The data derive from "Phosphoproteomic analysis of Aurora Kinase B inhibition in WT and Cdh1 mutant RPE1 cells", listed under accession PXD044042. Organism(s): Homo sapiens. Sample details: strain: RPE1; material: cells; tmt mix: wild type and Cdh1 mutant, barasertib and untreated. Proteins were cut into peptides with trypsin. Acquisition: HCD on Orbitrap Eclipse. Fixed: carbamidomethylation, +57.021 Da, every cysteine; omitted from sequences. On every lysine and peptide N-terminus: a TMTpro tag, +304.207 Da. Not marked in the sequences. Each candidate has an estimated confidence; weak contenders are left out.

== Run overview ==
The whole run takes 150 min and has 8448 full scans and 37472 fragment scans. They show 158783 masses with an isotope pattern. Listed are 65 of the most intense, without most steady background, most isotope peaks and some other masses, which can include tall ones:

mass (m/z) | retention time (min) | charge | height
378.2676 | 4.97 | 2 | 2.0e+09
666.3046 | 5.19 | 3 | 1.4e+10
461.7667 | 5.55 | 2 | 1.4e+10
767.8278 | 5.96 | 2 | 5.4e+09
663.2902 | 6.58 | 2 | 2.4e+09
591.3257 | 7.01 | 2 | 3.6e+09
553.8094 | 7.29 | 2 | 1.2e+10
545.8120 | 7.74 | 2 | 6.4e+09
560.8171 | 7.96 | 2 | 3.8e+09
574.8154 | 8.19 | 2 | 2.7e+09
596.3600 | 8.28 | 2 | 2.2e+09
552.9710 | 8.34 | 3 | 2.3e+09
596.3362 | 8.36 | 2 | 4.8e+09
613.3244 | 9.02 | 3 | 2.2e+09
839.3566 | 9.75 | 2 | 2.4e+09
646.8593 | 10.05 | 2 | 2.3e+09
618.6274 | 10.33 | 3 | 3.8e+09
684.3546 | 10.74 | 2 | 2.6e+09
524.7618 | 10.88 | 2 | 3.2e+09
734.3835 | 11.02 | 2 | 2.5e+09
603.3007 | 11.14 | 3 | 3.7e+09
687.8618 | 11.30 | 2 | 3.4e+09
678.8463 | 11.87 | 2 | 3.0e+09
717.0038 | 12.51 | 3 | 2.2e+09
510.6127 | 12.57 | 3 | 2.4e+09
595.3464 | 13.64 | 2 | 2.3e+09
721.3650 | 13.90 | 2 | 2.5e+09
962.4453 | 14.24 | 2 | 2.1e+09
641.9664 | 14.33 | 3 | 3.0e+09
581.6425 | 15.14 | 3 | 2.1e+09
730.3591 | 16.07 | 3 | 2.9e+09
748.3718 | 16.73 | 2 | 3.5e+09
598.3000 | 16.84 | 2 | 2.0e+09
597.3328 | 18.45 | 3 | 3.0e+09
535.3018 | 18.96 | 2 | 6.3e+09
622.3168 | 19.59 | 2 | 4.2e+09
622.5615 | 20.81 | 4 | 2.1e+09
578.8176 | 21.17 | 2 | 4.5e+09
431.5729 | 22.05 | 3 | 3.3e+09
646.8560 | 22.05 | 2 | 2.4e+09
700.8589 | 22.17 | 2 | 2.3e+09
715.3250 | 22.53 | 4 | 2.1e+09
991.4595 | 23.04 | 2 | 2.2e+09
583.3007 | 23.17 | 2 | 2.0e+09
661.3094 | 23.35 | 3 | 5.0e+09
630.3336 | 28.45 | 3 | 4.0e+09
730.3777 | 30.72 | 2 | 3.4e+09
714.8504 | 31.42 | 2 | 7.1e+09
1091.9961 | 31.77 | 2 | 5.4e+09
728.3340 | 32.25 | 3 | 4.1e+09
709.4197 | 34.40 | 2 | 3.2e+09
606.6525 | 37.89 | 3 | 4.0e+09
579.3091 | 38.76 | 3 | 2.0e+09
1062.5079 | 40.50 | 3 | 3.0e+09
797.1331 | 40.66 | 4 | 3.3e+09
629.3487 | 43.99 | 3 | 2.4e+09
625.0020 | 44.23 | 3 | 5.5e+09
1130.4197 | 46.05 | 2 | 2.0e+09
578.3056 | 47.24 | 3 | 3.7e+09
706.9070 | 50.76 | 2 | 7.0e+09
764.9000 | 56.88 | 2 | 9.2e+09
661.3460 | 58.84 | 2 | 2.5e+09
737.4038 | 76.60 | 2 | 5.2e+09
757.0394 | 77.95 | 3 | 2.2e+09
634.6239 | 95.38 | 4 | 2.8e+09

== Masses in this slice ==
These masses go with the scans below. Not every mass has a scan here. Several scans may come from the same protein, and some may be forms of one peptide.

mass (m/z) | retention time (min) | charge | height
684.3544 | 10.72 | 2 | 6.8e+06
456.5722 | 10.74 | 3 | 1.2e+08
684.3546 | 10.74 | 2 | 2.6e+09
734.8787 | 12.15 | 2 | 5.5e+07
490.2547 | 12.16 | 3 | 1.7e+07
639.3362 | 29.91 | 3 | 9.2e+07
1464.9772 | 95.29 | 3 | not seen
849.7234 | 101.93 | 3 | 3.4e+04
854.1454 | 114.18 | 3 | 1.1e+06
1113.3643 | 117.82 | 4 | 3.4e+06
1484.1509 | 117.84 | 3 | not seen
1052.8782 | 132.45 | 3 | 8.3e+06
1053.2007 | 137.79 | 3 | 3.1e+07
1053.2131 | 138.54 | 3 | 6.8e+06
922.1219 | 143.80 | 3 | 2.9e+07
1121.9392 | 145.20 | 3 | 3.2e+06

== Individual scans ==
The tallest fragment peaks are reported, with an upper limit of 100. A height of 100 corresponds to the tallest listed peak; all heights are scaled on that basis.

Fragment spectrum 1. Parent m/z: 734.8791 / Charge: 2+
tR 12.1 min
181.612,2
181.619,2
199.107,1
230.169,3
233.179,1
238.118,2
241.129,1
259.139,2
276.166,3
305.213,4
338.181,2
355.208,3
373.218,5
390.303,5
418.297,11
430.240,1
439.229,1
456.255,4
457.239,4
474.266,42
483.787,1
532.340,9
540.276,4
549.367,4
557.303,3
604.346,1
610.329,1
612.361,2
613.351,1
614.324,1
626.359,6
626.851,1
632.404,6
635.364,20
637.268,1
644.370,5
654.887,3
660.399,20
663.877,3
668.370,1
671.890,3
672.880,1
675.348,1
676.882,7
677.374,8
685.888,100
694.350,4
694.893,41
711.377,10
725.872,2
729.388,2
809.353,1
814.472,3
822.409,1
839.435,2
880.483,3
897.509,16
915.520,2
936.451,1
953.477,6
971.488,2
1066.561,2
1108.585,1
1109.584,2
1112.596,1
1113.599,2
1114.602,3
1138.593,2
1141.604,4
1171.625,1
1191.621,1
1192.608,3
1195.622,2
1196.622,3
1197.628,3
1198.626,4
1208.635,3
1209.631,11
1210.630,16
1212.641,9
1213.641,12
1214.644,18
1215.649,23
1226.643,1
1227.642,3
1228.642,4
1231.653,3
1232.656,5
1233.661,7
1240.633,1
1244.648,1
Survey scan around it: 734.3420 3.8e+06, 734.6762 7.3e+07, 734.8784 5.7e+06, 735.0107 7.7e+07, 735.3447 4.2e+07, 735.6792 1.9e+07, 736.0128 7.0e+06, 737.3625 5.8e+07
Proposed sequence: LNQPGT[Phospho]PTRT
Confidence: high, 98%
Explained peaks:
199.107: int. PT
259.139: y2-NH3
276.166: y2
305.213: whole tag
355.208: int. PTR
390.303: a1
418.297: b1
456.255: y4-H2O
457.239: y4-NH3
474.266: y4
532.340: b2
557.303: y5-H3PO4
614.324: y6-H3PO4
626.359: b9-H3PO4^2+
632.404: a3
637.268: y5-H2O
660.399: b3
675.348: b9^2+
685.888: p-H3PO4^2+
711.377: y7-H3PO4
725.872: p-H2O^2+
809.353: y7
814.472: b5
839.435: y8-H3PO4
897.509: b6-H3PO4
953.477: y9-H3PO4

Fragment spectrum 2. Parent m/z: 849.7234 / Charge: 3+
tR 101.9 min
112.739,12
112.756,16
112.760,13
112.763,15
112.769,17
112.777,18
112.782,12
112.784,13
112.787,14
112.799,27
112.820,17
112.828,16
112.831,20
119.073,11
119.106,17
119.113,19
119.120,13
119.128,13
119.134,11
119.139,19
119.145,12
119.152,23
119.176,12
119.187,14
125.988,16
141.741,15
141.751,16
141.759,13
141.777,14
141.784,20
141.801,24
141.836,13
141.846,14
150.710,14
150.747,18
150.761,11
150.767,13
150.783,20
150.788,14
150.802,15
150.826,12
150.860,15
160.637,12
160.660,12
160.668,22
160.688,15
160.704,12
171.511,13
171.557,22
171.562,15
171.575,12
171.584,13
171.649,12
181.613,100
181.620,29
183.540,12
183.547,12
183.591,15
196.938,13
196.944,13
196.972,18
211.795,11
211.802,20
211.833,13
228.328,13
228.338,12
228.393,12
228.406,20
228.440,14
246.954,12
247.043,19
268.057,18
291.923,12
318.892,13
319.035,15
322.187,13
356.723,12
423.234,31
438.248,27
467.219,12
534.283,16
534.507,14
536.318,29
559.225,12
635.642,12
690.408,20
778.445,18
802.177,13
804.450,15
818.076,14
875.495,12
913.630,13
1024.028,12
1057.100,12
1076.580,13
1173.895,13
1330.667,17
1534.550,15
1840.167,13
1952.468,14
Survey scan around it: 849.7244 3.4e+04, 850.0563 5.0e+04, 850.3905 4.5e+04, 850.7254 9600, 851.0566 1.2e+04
Proposed sequence: LSGQNAM[Oxidation]GS[Phospho]QDS[Phospho]LLEITFR
Confidence: fairly high, 90%
Explained peaks:
322.187: y2
423.234: y3
536.318: y4
690.408: b4
778.445: y6
804.450: b5
875.495: b6

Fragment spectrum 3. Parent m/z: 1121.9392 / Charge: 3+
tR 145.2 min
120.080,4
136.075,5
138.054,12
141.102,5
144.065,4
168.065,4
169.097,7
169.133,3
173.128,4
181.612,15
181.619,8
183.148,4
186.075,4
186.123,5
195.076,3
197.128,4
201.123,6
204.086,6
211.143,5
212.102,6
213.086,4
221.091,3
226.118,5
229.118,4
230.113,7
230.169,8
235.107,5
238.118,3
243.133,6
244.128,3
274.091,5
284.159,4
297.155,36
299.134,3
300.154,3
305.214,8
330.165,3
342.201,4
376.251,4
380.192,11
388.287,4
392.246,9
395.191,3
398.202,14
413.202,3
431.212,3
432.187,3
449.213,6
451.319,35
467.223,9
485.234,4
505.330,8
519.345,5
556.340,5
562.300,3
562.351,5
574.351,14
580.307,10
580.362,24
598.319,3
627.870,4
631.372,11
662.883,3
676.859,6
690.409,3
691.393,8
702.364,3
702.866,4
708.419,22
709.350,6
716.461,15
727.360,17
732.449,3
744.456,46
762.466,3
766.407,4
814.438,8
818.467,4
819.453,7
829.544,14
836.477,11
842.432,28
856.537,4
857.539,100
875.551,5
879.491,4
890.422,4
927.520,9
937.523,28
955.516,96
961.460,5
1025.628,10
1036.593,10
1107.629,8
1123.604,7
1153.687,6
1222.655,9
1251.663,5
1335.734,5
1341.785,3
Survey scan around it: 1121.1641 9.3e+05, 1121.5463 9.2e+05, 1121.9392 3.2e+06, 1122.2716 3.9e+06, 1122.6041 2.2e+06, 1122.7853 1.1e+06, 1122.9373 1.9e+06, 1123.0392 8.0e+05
Proposed sequence: SLS[Phospho]GLLPAQTSLEYALLDAVTQQEK
Confidence: high, 99%
Explained peaks:
136.075: immonium Y
141.102: int. PA-CO
169.097: int. PA
173.128: int. SL-CO
183.148: int. LP-CO
201.123: int. SL
211.143: int. LP
212.102: int. QT-H2O
229.118: int. LD
230.113: int. QT
235.107: int. YA
243.133: int. LE
297.155: int. PAQ
300.154: int. LDA
305.214: whole tag
330.165: int. SLE
342.201: int. LLD
392.246: b1
398.202: int. PAQT
431.212: int. TSLE
451.319: y1
485.234: int. PAQTS
505.330: b2
562.351: y2-H2O
574.351: b3-H3PO4
580.362: y2
598.319: int. PAQTSL
631.372: b4-H3PO4
690.409: y3-H2O
691.393: y3-NH3
708.419: y3
744.456: b5-H3PO4
814.438: a5
818.467: y4-H2O
819.453: y4-NH3
836.477: y4
842.432: b5
857.539: b6-H3PO4
927.520: a6
937.523: y5
955.516: b6
1025.628: b8-H3PO4
1036.593: y6
1107.629: y7
1123.604: b8
1153.687: b9-H3PO4
1222.655: y8
1251.663: b9
1335.734: y9

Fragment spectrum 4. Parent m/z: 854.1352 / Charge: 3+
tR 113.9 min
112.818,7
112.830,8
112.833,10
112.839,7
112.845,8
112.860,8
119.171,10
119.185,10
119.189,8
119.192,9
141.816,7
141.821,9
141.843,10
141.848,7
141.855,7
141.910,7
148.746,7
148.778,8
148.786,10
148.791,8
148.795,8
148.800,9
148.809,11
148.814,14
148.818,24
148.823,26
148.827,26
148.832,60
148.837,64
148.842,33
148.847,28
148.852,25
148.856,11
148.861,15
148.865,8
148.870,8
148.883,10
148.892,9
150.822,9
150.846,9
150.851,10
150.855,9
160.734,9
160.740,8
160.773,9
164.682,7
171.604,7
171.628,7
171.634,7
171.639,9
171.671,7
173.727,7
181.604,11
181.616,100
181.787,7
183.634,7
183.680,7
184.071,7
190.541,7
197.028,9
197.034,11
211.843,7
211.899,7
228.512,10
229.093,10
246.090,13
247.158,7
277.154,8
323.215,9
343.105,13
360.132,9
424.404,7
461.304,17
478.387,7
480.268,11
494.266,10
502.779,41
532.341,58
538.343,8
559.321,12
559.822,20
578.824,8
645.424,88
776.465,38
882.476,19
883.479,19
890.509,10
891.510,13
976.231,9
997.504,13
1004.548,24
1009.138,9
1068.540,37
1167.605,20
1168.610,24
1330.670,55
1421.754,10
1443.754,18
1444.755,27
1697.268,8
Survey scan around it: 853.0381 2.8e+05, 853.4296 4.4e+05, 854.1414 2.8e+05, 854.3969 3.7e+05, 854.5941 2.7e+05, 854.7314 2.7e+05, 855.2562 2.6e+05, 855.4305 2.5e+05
Proposed sequence: GVAIMNNIIYVADTENHLIR
Confidence: high, 99%
Explained peaks:
360.132: int. MNN
461.304: b2
532.341: b3
538.343: y4
645.424: b4
776.465: b5
882.476: y7
883.479: y7 isotope
890.509: b6
997.504: y8
1004.548: b7
1068.540: y9
1167.605: y10
1168.610: y10 isotope
1330.670: y11
1443.754: y12
1444.755: y12 isotope

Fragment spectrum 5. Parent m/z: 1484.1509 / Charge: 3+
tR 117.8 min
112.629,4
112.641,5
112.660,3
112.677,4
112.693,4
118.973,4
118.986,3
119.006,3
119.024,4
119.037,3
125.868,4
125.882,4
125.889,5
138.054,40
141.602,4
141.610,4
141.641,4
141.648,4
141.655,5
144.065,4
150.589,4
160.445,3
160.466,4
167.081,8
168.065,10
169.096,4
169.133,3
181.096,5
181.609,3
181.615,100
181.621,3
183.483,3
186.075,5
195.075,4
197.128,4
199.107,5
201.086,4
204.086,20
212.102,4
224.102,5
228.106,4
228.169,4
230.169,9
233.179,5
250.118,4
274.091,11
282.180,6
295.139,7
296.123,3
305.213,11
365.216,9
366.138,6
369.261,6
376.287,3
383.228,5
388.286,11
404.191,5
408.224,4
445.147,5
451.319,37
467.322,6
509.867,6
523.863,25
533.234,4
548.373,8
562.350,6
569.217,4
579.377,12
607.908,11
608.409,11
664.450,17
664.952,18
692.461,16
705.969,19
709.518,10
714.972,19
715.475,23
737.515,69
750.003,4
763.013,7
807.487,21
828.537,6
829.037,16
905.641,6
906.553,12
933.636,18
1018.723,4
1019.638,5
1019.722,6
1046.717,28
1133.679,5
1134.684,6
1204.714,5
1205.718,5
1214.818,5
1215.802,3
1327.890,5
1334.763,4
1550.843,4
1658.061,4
Proposed sequence: KPVLPALTINPTIAEGPS[Phospho]PTSEGASEANLVDLQK
Confidence: very low, 35%
Other candidates: KPVLPALTINPTIAEGPSPTSEGAS[Phospho]EANLVDLQK [very low, 20%]; KPVLPALTINPTIAEGPSPTS[Phospho]EGASEANLVDLQK [very low, 20%]; KPVLPALTINPTIAEGPSPT[Phospho]SEGASEANLVDLQK [very low, 10%]
The site of the modification is ambiguous.
Explained peaks for the first candidate:
169.096: int. PA
169.133: int. PV-CO
181.096: int. PT-H2O
197.128: int. PV
199.107: int. PT
201.086: int. AE
212.102: int. NP
282.180: int. LPA
305.213: whole tag
369.261: b1^2+
383.228: int. PALT
451.319: y1
467.322: b3^2+
523.863: b4^2+
562.350: y2-NH3
579.377: y2
607.908: b6^2+
608.409: b6^2+ isotope
664.450: b7^2+
664.952: b7^2+ isotope
692.461: y3
705.969: b8-H2O^2+
709.518: a1
714.972: b8^2+
715.475: b8^2+ isotope
737.515: b1
807.487: y4
828.537: b10^2+
905.641: a3
906.553: y5
933.636: b3
1018.723: a4
1019.638: y6
1046.717: b4
1133.679: y7
1134.684: y7 isotope
1204.714: y8
1205.718: y8 isotope
1214.818: b6
1327.890: b7

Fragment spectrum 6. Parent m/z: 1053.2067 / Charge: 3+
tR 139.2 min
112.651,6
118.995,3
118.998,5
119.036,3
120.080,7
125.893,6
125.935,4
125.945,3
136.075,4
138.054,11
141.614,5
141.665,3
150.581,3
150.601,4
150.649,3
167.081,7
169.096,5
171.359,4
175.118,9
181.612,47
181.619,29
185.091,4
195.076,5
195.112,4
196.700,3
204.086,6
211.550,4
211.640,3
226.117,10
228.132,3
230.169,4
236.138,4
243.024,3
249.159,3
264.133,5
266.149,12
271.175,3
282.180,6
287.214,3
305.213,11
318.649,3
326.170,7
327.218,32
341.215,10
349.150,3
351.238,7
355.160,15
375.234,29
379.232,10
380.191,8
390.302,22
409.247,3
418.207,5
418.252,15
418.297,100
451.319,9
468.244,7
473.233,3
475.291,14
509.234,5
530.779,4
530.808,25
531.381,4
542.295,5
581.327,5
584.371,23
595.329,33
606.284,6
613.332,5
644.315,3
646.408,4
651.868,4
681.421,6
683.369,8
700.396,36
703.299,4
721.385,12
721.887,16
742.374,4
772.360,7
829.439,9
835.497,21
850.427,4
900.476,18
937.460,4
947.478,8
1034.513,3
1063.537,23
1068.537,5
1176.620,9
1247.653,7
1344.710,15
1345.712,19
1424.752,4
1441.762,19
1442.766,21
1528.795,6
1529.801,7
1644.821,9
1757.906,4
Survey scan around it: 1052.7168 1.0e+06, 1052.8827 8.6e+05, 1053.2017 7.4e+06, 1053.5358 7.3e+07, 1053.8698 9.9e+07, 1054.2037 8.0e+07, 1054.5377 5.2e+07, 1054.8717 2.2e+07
Proposed sequence: LPS[Phospho]PPGPQELLDSPPALYAEPLDSLR selected as M+1
Confidence: fairly high, 90%
Explained peaks:
136.075: immonium Y
175.118: y1
266.149: int. PPA
271.175: y2-NH3
282.180: int. PAL
305.213: whole tag
326.170: int. PLD
355.160: int. PQE
375.234: y3
379.232: int. PPAL
380.191: int. PGPQ
390.302: a1
418.297: b1
468.244: int. PQEL
473.233: y4-NH3
509.234: int. PGPQE
542.295: int. PPALY
581.327: int. PQELL
584.371: b3-H3PO4
606.284: int. PPGPQE
613.332: int. PPALYA
681.421: b4-H3PO4
683.369: y6-NH3
700.396: y6
721.385: y13^2+
721.887: y13^2+ isotope
829.439: y7
835.497: b6-H3PO4
900.476: y8
1063.537: y9
1176.620: y10
1247.653: y11
1344.710: y12
1345.712: y12 isotope
1441.762: y13
1442.766: y13 isotope
1528.795: y14
1529.801: y14 isotope

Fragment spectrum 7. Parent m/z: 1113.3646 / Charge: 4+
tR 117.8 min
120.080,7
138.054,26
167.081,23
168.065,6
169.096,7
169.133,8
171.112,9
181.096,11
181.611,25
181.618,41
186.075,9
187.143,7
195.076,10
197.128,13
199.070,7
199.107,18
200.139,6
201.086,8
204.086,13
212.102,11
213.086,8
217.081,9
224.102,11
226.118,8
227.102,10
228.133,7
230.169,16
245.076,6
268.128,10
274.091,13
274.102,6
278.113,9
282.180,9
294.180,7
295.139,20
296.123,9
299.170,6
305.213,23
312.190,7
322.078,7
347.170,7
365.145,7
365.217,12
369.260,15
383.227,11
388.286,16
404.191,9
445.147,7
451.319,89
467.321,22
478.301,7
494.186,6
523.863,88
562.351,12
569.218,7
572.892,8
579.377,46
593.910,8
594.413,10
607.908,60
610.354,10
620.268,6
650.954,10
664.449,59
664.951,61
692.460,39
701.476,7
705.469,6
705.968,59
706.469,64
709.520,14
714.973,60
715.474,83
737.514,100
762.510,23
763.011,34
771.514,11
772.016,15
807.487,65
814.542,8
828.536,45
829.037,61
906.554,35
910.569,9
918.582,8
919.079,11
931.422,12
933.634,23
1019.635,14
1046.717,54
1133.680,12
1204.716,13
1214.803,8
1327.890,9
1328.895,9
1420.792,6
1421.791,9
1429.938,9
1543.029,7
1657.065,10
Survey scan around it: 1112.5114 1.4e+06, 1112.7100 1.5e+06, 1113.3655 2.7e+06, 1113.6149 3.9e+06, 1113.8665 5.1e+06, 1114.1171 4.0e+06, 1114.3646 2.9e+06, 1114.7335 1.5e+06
Proposed sequence: KPVLPALTINPTIAEGPS[Phospho]PTSEGASEANLVDLQK
Confidence: low, 40%
Other candidates: KPVLPALTINPT[Phospho]IAEGPSPTSEGASEANLVDLQK [very low, 35%]; KPVLPALTINPTIAEGPSPTS[Phospho]EGASEANLVDLQK [very low, 10%]; KPVLPALTINPTIAEGPSPT[Phospho]SEGASEANLVDLQK [very low, 5%]
The site of the modification is ambiguous.
Explained peaks for the first candidate:
169.096: int. PA
169.133: int. PV-CO
171.112: int. PT-CO
181.096: int. PT-H2O
197.128: int. PV
199.070: int. SE-H2O
199.107: int. PT
200.139: int. IN-CO
201.086: int. AE
212.102: int. NP
217.081: int. SE
228.133: int. IN
274.102: int. SEG
282.180: int. LPA
294.180: int. PTI-H2O
299.170: int. ANL
305.213: whole tag
312.190: int. PTI
322.078: int. GPS[Phospho]
369.260: b1^2+
383.227: int. PALT
451.319: y1
467.321: b3^2+
478.301: int. PVLPA
523.863: b4^2+
562.351: y2-NH3
579.377: y2
607.908: b6^2+
610.354: int. PALTIN
664.449: b7^2+
664.951: b7^2+ isotope
692.460: y3
705.968: b8-H2O^2+
706.469: b8-H2O^2+ isotope
709.520: a1
714.973: b8^2+
715.474: b8^2+ isotope
737.514: b1
762.510: b9-H2O^2+
763.011: b9-H2O^2+ isotope
771.514: b9^2+
772.016: b9^2+ isotope
807.487: y4
828.536: b10^2+
829.037: b10^2+ isotope
906.554: y5
918.582: b12-H2O^2+
919.079: b12-NH3^2+
933.634: b3
1019.635: y6
1046.717: b4
1133.680: y7
1204.716: y8
1214.803: b6
1327.890: b7
1328.895: b7 isotope
1420.792: y10
1421.791: y10 isotope

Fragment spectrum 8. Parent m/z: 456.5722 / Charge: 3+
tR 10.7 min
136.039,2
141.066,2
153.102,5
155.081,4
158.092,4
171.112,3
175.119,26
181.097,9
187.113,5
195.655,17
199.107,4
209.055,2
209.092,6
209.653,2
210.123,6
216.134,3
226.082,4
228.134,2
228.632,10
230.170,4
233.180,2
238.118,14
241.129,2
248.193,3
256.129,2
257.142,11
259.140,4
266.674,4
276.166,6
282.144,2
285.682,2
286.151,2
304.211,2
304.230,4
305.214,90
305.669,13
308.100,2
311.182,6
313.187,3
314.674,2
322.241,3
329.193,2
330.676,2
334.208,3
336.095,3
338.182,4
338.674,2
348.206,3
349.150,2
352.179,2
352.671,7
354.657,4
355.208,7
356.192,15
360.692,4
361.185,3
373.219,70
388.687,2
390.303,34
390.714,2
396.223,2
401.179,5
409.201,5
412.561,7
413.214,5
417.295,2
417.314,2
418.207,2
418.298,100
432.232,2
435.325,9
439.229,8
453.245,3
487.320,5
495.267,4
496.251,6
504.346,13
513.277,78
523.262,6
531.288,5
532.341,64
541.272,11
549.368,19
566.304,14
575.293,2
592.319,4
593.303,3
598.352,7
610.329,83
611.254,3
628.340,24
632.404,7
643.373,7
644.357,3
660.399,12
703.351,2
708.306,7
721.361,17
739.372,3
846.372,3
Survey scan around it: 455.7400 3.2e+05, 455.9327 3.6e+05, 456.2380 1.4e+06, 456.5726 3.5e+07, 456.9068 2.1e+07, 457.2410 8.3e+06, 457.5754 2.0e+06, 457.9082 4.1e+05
Relative to scan 1, the neutral mass is about 101.05 Da lighter. Shared peaks include scan 1's b1, b2 and b3. Shifted by that mass: that scan's y2 to 175.119 (y1 here), y4 to 373.219 (y3 here), y7 to 708.306 (y6 here).
Proposed sequence: LNQPGT[Phospho]PTR
Confidence: high, 99%
Explained peaks:
155.081: int. PG
158.092: y1-NH3
171.112: int. PT-CO
175.119: y1
181.097: int. PT-H2O
187.113: y3^2+
199.107: int. PT
228.632: y4-H3PO4^2+
257.142: y5-H3PO4^2+
259.140: y2-NH3
276.166: y2
305.214: whole tag
305.669: y6-H3PO4^2+
336.095: int. PGT[Phospho]
354.657: y6^2+
355.208: y3-H2O
356.192: y3-NH3
373.219: y3
390.303: a1
418.298: b1
504.346: a2
513.277: y5-H3PO4
532.341: b2
610.329: y6-H3PO4
611.254: y5
632.404: a3
643.373: b3-NH3
660.399: b3
708.306: y6

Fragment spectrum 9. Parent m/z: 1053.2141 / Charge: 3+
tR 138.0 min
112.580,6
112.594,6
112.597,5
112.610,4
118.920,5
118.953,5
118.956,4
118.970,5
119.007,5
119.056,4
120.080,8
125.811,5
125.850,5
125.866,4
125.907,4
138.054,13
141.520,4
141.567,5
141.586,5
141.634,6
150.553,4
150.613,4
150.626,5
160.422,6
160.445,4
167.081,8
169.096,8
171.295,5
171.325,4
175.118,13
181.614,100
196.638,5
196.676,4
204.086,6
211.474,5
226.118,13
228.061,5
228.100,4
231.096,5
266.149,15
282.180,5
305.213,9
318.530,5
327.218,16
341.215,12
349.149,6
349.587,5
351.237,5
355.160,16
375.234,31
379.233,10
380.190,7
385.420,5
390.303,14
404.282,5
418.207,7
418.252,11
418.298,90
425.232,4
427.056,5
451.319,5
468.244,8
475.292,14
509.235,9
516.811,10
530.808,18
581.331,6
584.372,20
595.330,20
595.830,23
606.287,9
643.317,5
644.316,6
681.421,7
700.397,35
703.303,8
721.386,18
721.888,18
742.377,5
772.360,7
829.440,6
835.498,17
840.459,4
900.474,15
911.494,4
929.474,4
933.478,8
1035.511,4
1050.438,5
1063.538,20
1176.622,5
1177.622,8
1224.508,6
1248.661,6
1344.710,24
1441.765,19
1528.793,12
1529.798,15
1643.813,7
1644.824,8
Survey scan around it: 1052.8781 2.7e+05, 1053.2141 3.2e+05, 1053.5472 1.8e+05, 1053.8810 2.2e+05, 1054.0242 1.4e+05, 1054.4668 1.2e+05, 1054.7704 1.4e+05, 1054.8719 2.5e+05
Proposed sequence: LPS[Phospho]PPGPQELLDSPPALYAEPLDSLR selected as M+1
Confidence: high, 99%
Explained peaks:
175.118: y1
266.149: int. PPA
282.180: int. PAL
305.213: whole tag
355.160: int. PQE
375.234: y3
379.233: int. PPAL
380.190: int. PGPQ
390.303: a1
418.298: b1
468.244: int. PQEL
509.235: int. PGPQE
581.331: int. PQELL
584.372: b3-H3PO4
606.287: int. PPGPQE
681.421: b4-H3PO4
700.397: y6
721.386: y13^2+
721.888: y13^2+ isotope
829.440: y7
835.498: b6-H3PO4
900.474: y8
933.478: b6
1063.538: y9
1176.622: y10
1177.622: y10 isotope
1344.710: y12
1441.765: y13
1528.793: y14
1529.798: y14 isotope
1643.813: y15
1644.824: y15 isotope

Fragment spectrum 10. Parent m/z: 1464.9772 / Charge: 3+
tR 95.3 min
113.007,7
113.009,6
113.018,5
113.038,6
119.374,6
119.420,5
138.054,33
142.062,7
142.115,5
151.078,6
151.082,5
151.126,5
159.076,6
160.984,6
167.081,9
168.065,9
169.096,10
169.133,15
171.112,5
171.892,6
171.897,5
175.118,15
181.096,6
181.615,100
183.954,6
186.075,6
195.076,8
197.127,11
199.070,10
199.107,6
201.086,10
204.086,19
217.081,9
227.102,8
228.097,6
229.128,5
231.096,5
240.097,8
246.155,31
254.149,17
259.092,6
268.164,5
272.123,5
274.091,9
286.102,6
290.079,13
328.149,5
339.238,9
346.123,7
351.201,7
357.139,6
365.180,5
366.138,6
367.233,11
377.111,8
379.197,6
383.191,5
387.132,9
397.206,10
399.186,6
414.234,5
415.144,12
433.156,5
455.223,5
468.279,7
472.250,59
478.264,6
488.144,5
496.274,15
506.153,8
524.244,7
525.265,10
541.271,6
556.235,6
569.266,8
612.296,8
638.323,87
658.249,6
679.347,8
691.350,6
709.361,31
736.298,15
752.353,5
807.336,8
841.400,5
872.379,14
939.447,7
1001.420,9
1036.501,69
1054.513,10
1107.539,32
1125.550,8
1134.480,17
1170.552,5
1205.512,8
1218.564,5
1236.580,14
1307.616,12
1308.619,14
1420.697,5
Proposed sequence: no peptide assigned

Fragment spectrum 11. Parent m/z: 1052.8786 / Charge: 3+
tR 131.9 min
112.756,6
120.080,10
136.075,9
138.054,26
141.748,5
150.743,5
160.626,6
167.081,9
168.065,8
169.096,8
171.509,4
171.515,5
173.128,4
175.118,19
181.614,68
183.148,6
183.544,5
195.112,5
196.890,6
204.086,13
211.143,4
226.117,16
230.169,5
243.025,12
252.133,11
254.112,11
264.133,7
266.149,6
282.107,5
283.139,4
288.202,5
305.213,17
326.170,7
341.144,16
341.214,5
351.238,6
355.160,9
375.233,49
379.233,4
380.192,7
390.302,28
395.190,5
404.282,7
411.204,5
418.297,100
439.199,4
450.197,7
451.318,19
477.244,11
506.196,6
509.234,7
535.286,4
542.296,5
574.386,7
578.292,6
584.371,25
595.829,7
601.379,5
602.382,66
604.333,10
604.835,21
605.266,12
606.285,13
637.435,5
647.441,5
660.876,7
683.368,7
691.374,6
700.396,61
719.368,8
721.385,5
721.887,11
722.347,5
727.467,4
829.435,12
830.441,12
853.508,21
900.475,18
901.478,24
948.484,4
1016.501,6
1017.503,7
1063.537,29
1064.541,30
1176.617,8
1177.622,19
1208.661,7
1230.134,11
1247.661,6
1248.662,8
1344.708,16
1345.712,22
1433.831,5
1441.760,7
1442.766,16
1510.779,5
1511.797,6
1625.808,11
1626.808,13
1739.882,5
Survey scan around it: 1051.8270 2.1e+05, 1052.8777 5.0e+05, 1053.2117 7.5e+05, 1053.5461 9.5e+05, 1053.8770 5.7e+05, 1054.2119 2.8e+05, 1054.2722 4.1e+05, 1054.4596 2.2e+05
Proposed sequence: LPSPPGPQELLDS[Phospho]PPALYAEPLDSLR
Confidence: high, 99%
Explained peaks:
136.075: immonium Y
169.096: int. PA
175.118: y1
183.148: int. PL-CO
195.112: int. PP
211.143: int. PL
226.117: int. PQ
252.133: int. PPG
266.149: int. PPA
283.139: int. GPQ
288.202: y2
305.213: whole tag
326.170: int. PLD
355.160: int. PQE
375.233: y3
379.233: int. PPAL
380.192: int. PGPQ
390.302: a1
418.297: b1
477.244: int. PPGPQ
509.234: int. PGPQE
542.296: int. PPALY
574.386: a3
584.371: b3-H2O
602.382: b3
606.285: int. PPGPQE
683.368: y6-NH3
700.396: y6
721.385: y13^2+
829.435: y7
830.441: y7 isotope
853.508: b6
900.475: y8
1063.537: y9
1064.541: y9 isotope
1176.617: y10
1247.661: y11
1248.662: y11 isotope
1344.708: y12
1345.712: y12 isotope
1433.831: b11
1441.760: y13
1510.779: y14-H3PO4
1625.808: y15-H3PO4
1626.808: y15-H3PO4 isotope

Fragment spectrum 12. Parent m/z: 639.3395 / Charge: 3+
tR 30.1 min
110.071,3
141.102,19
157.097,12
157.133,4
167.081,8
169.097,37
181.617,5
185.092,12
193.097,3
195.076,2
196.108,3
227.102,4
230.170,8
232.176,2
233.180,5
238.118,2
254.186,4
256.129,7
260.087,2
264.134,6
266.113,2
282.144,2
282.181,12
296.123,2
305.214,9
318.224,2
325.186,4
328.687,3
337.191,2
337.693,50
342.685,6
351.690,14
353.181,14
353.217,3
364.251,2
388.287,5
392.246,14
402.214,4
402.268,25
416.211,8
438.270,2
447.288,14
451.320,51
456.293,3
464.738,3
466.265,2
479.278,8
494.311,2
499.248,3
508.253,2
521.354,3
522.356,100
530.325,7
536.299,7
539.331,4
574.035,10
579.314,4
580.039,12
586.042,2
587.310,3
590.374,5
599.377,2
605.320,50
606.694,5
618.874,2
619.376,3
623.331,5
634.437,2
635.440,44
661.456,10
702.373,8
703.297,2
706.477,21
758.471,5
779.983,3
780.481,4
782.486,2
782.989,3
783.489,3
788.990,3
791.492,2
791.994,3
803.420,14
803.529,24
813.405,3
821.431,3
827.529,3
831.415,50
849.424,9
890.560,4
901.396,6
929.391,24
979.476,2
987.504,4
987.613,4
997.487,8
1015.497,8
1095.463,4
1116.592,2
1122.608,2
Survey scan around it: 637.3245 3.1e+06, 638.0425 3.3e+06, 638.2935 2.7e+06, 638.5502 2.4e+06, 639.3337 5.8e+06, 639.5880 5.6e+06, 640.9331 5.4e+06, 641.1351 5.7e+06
Proposed sequence: SSGS[Phospho]PEPSPAIAK
Confidence: high, 99%
Explained peaks:
141.102: int. PA-CO
157.097: int. PS-CO
167.081: int. PS-H2O
169.097: int. PA
185.092: int. PS
227.102: int. PE
238.118: int. SPA-H2O
256.129: int. SPA
264.134: int. PSP-H2O
282.144: int. PSP
282.181: int. PAI
305.214: whole tag
318.224: y3^2+
353.181: int. PSPA
353.217: int. PAIA
364.251: a1
392.246: b1
402.268: y5^2+
451.320: y1
466.265: int. PSPAI
479.278: b2
494.311: y7^2+
522.356: y2
536.299: b3
605.320: b4-H3PO4
635.440: y3
702.373: b5-H3PO4
703.297: b4
706.477: y4
803.529: y5
831.415: b6-H3PO4
890.560: y6
901.396: a6
929.391: b6
987.613: y7
1015.497: b8-H3PO4
1095.463: b8-H2O

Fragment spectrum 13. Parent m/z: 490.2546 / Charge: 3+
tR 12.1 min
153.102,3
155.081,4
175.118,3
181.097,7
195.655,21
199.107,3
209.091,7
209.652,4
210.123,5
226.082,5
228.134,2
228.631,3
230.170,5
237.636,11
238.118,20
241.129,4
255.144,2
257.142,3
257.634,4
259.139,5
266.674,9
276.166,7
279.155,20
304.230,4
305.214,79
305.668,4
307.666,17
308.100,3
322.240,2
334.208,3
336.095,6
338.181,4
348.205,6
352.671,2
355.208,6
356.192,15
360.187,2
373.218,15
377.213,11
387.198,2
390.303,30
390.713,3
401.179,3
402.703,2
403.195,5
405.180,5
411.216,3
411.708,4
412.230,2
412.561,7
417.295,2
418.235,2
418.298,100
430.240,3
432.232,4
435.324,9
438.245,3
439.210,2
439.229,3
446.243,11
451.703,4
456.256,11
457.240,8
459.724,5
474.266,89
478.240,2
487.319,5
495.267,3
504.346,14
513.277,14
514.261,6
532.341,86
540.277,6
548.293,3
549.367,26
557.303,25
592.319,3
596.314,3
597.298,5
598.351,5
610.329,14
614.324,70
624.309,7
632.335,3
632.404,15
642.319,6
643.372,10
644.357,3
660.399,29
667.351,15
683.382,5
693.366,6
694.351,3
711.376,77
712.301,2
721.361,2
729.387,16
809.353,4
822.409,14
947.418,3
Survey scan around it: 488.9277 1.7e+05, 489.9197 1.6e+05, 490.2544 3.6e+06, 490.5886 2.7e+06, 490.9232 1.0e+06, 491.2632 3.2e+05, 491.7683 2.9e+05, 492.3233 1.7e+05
The same neutral mass as scan 1, in a different charge state and at about the same time. The peaks in common include scan 1's b1, b2, b3, y2, y4 and y7.
Proposed sequence: LNQPGT[Phospho]PTRT
Confidence: high, 99%
Explained peaks:
155.081: int. PG
181.097: int. PT-H2O
199.107: int. PT
228.631: y4-H2O^2+
237.636: y4^2+
259.139: y2-NH3
276.166: y2
279.155: y5-H3PO4^2+
305.214: whole tag
307.666: y6-H3PO4^2+
336.095: int. PGT[Phospho]
355.208: int. PTR
356.192: y7-H3PO4^2+
360.187: y3-NH3
377.213: y3
390.303: a1
405.180: y7^2+
418.298: b1
456.256: y4-H2O
457.240: y4-NH3
474.266: y4
504.346: a2
532.341: b2
557.303: y5-H3PO4
614.324: y6-H3PO4
632.404: a3
643.372: b3-NH3
660.399: b3
711.376: y7-H3PO4
712.301: y6
809.353: y7

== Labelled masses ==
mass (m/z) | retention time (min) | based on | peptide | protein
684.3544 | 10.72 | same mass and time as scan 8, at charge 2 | LNQPGT[Phospho]PTR | MAP2K2
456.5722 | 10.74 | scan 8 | LNQPGT[Phospho]PTR | MAP2K2
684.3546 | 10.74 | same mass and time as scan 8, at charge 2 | LNQPGT[Phospho]PTR | MAP2K2
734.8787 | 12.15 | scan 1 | LNQPGT[Phospho]PTRT | MAP2K2
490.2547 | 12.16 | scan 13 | LNQPGT[Phospho]PTRT | MAP2K2
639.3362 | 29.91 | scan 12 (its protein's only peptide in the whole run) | SSGS[Phospho]PEPSPAIAK | DCAF15 (rests on one peptide)
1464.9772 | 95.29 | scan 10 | unknown | -
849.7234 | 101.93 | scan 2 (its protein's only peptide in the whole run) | LSGQNAM[Oxidation]GS[Phospho]QDS[Phospho]LLEITFR | NOS1AP (rests on one peptide)
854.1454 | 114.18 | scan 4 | GVAIMNNIIYVADTENHLIR | NHLRC2
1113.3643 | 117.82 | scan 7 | KPVLPALTINPTIAEGPS[Phospho]PTSEGASEANLVDLQK (site uncertain) | MAP2K2
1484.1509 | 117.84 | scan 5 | KPVLPALTINPTIAEGPS[Phospho]PTSEGASEANLVDLQK (only a guess) | MAP2K2, if the peptide is right
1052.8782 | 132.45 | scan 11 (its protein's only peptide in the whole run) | LPSPPGPQELLDS[Phospho]PPALYAEPLDSLR | DOK1 (rests on one peptide)
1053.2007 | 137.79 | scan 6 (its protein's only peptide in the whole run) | LPS[Phospho]PPGPQELLDSPPALYAEPLDSLR selected as M+1 | DOK1 (rests on one peptide)
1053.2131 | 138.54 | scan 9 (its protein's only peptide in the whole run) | LPS[Phospho]PPGPQELLDSPPALYAEPLDSLR selected as M+1 | DOK1 (rests on one peptide)
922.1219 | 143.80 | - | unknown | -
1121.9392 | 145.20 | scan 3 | SLS[Phospho]GLLPAQTSLEYALLDAVTQQEK | NHLRC2

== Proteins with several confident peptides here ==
- Scans 1, 7, 8 and 13: 3 peptides of Dual specificity mitogen-activated protein kinase kinase 2 (MAP2K2, P36507). These scans cover residues 6-39 and 389-398 of its 400 residues. Scan 5 may belong here too.
- Scans 3 and 4: 2 peptides of NHL repeat-containing protein 2 (NHLRC2, Q8NBF2). These scans cover residues 10-34 and 283-302 of its 726 residues.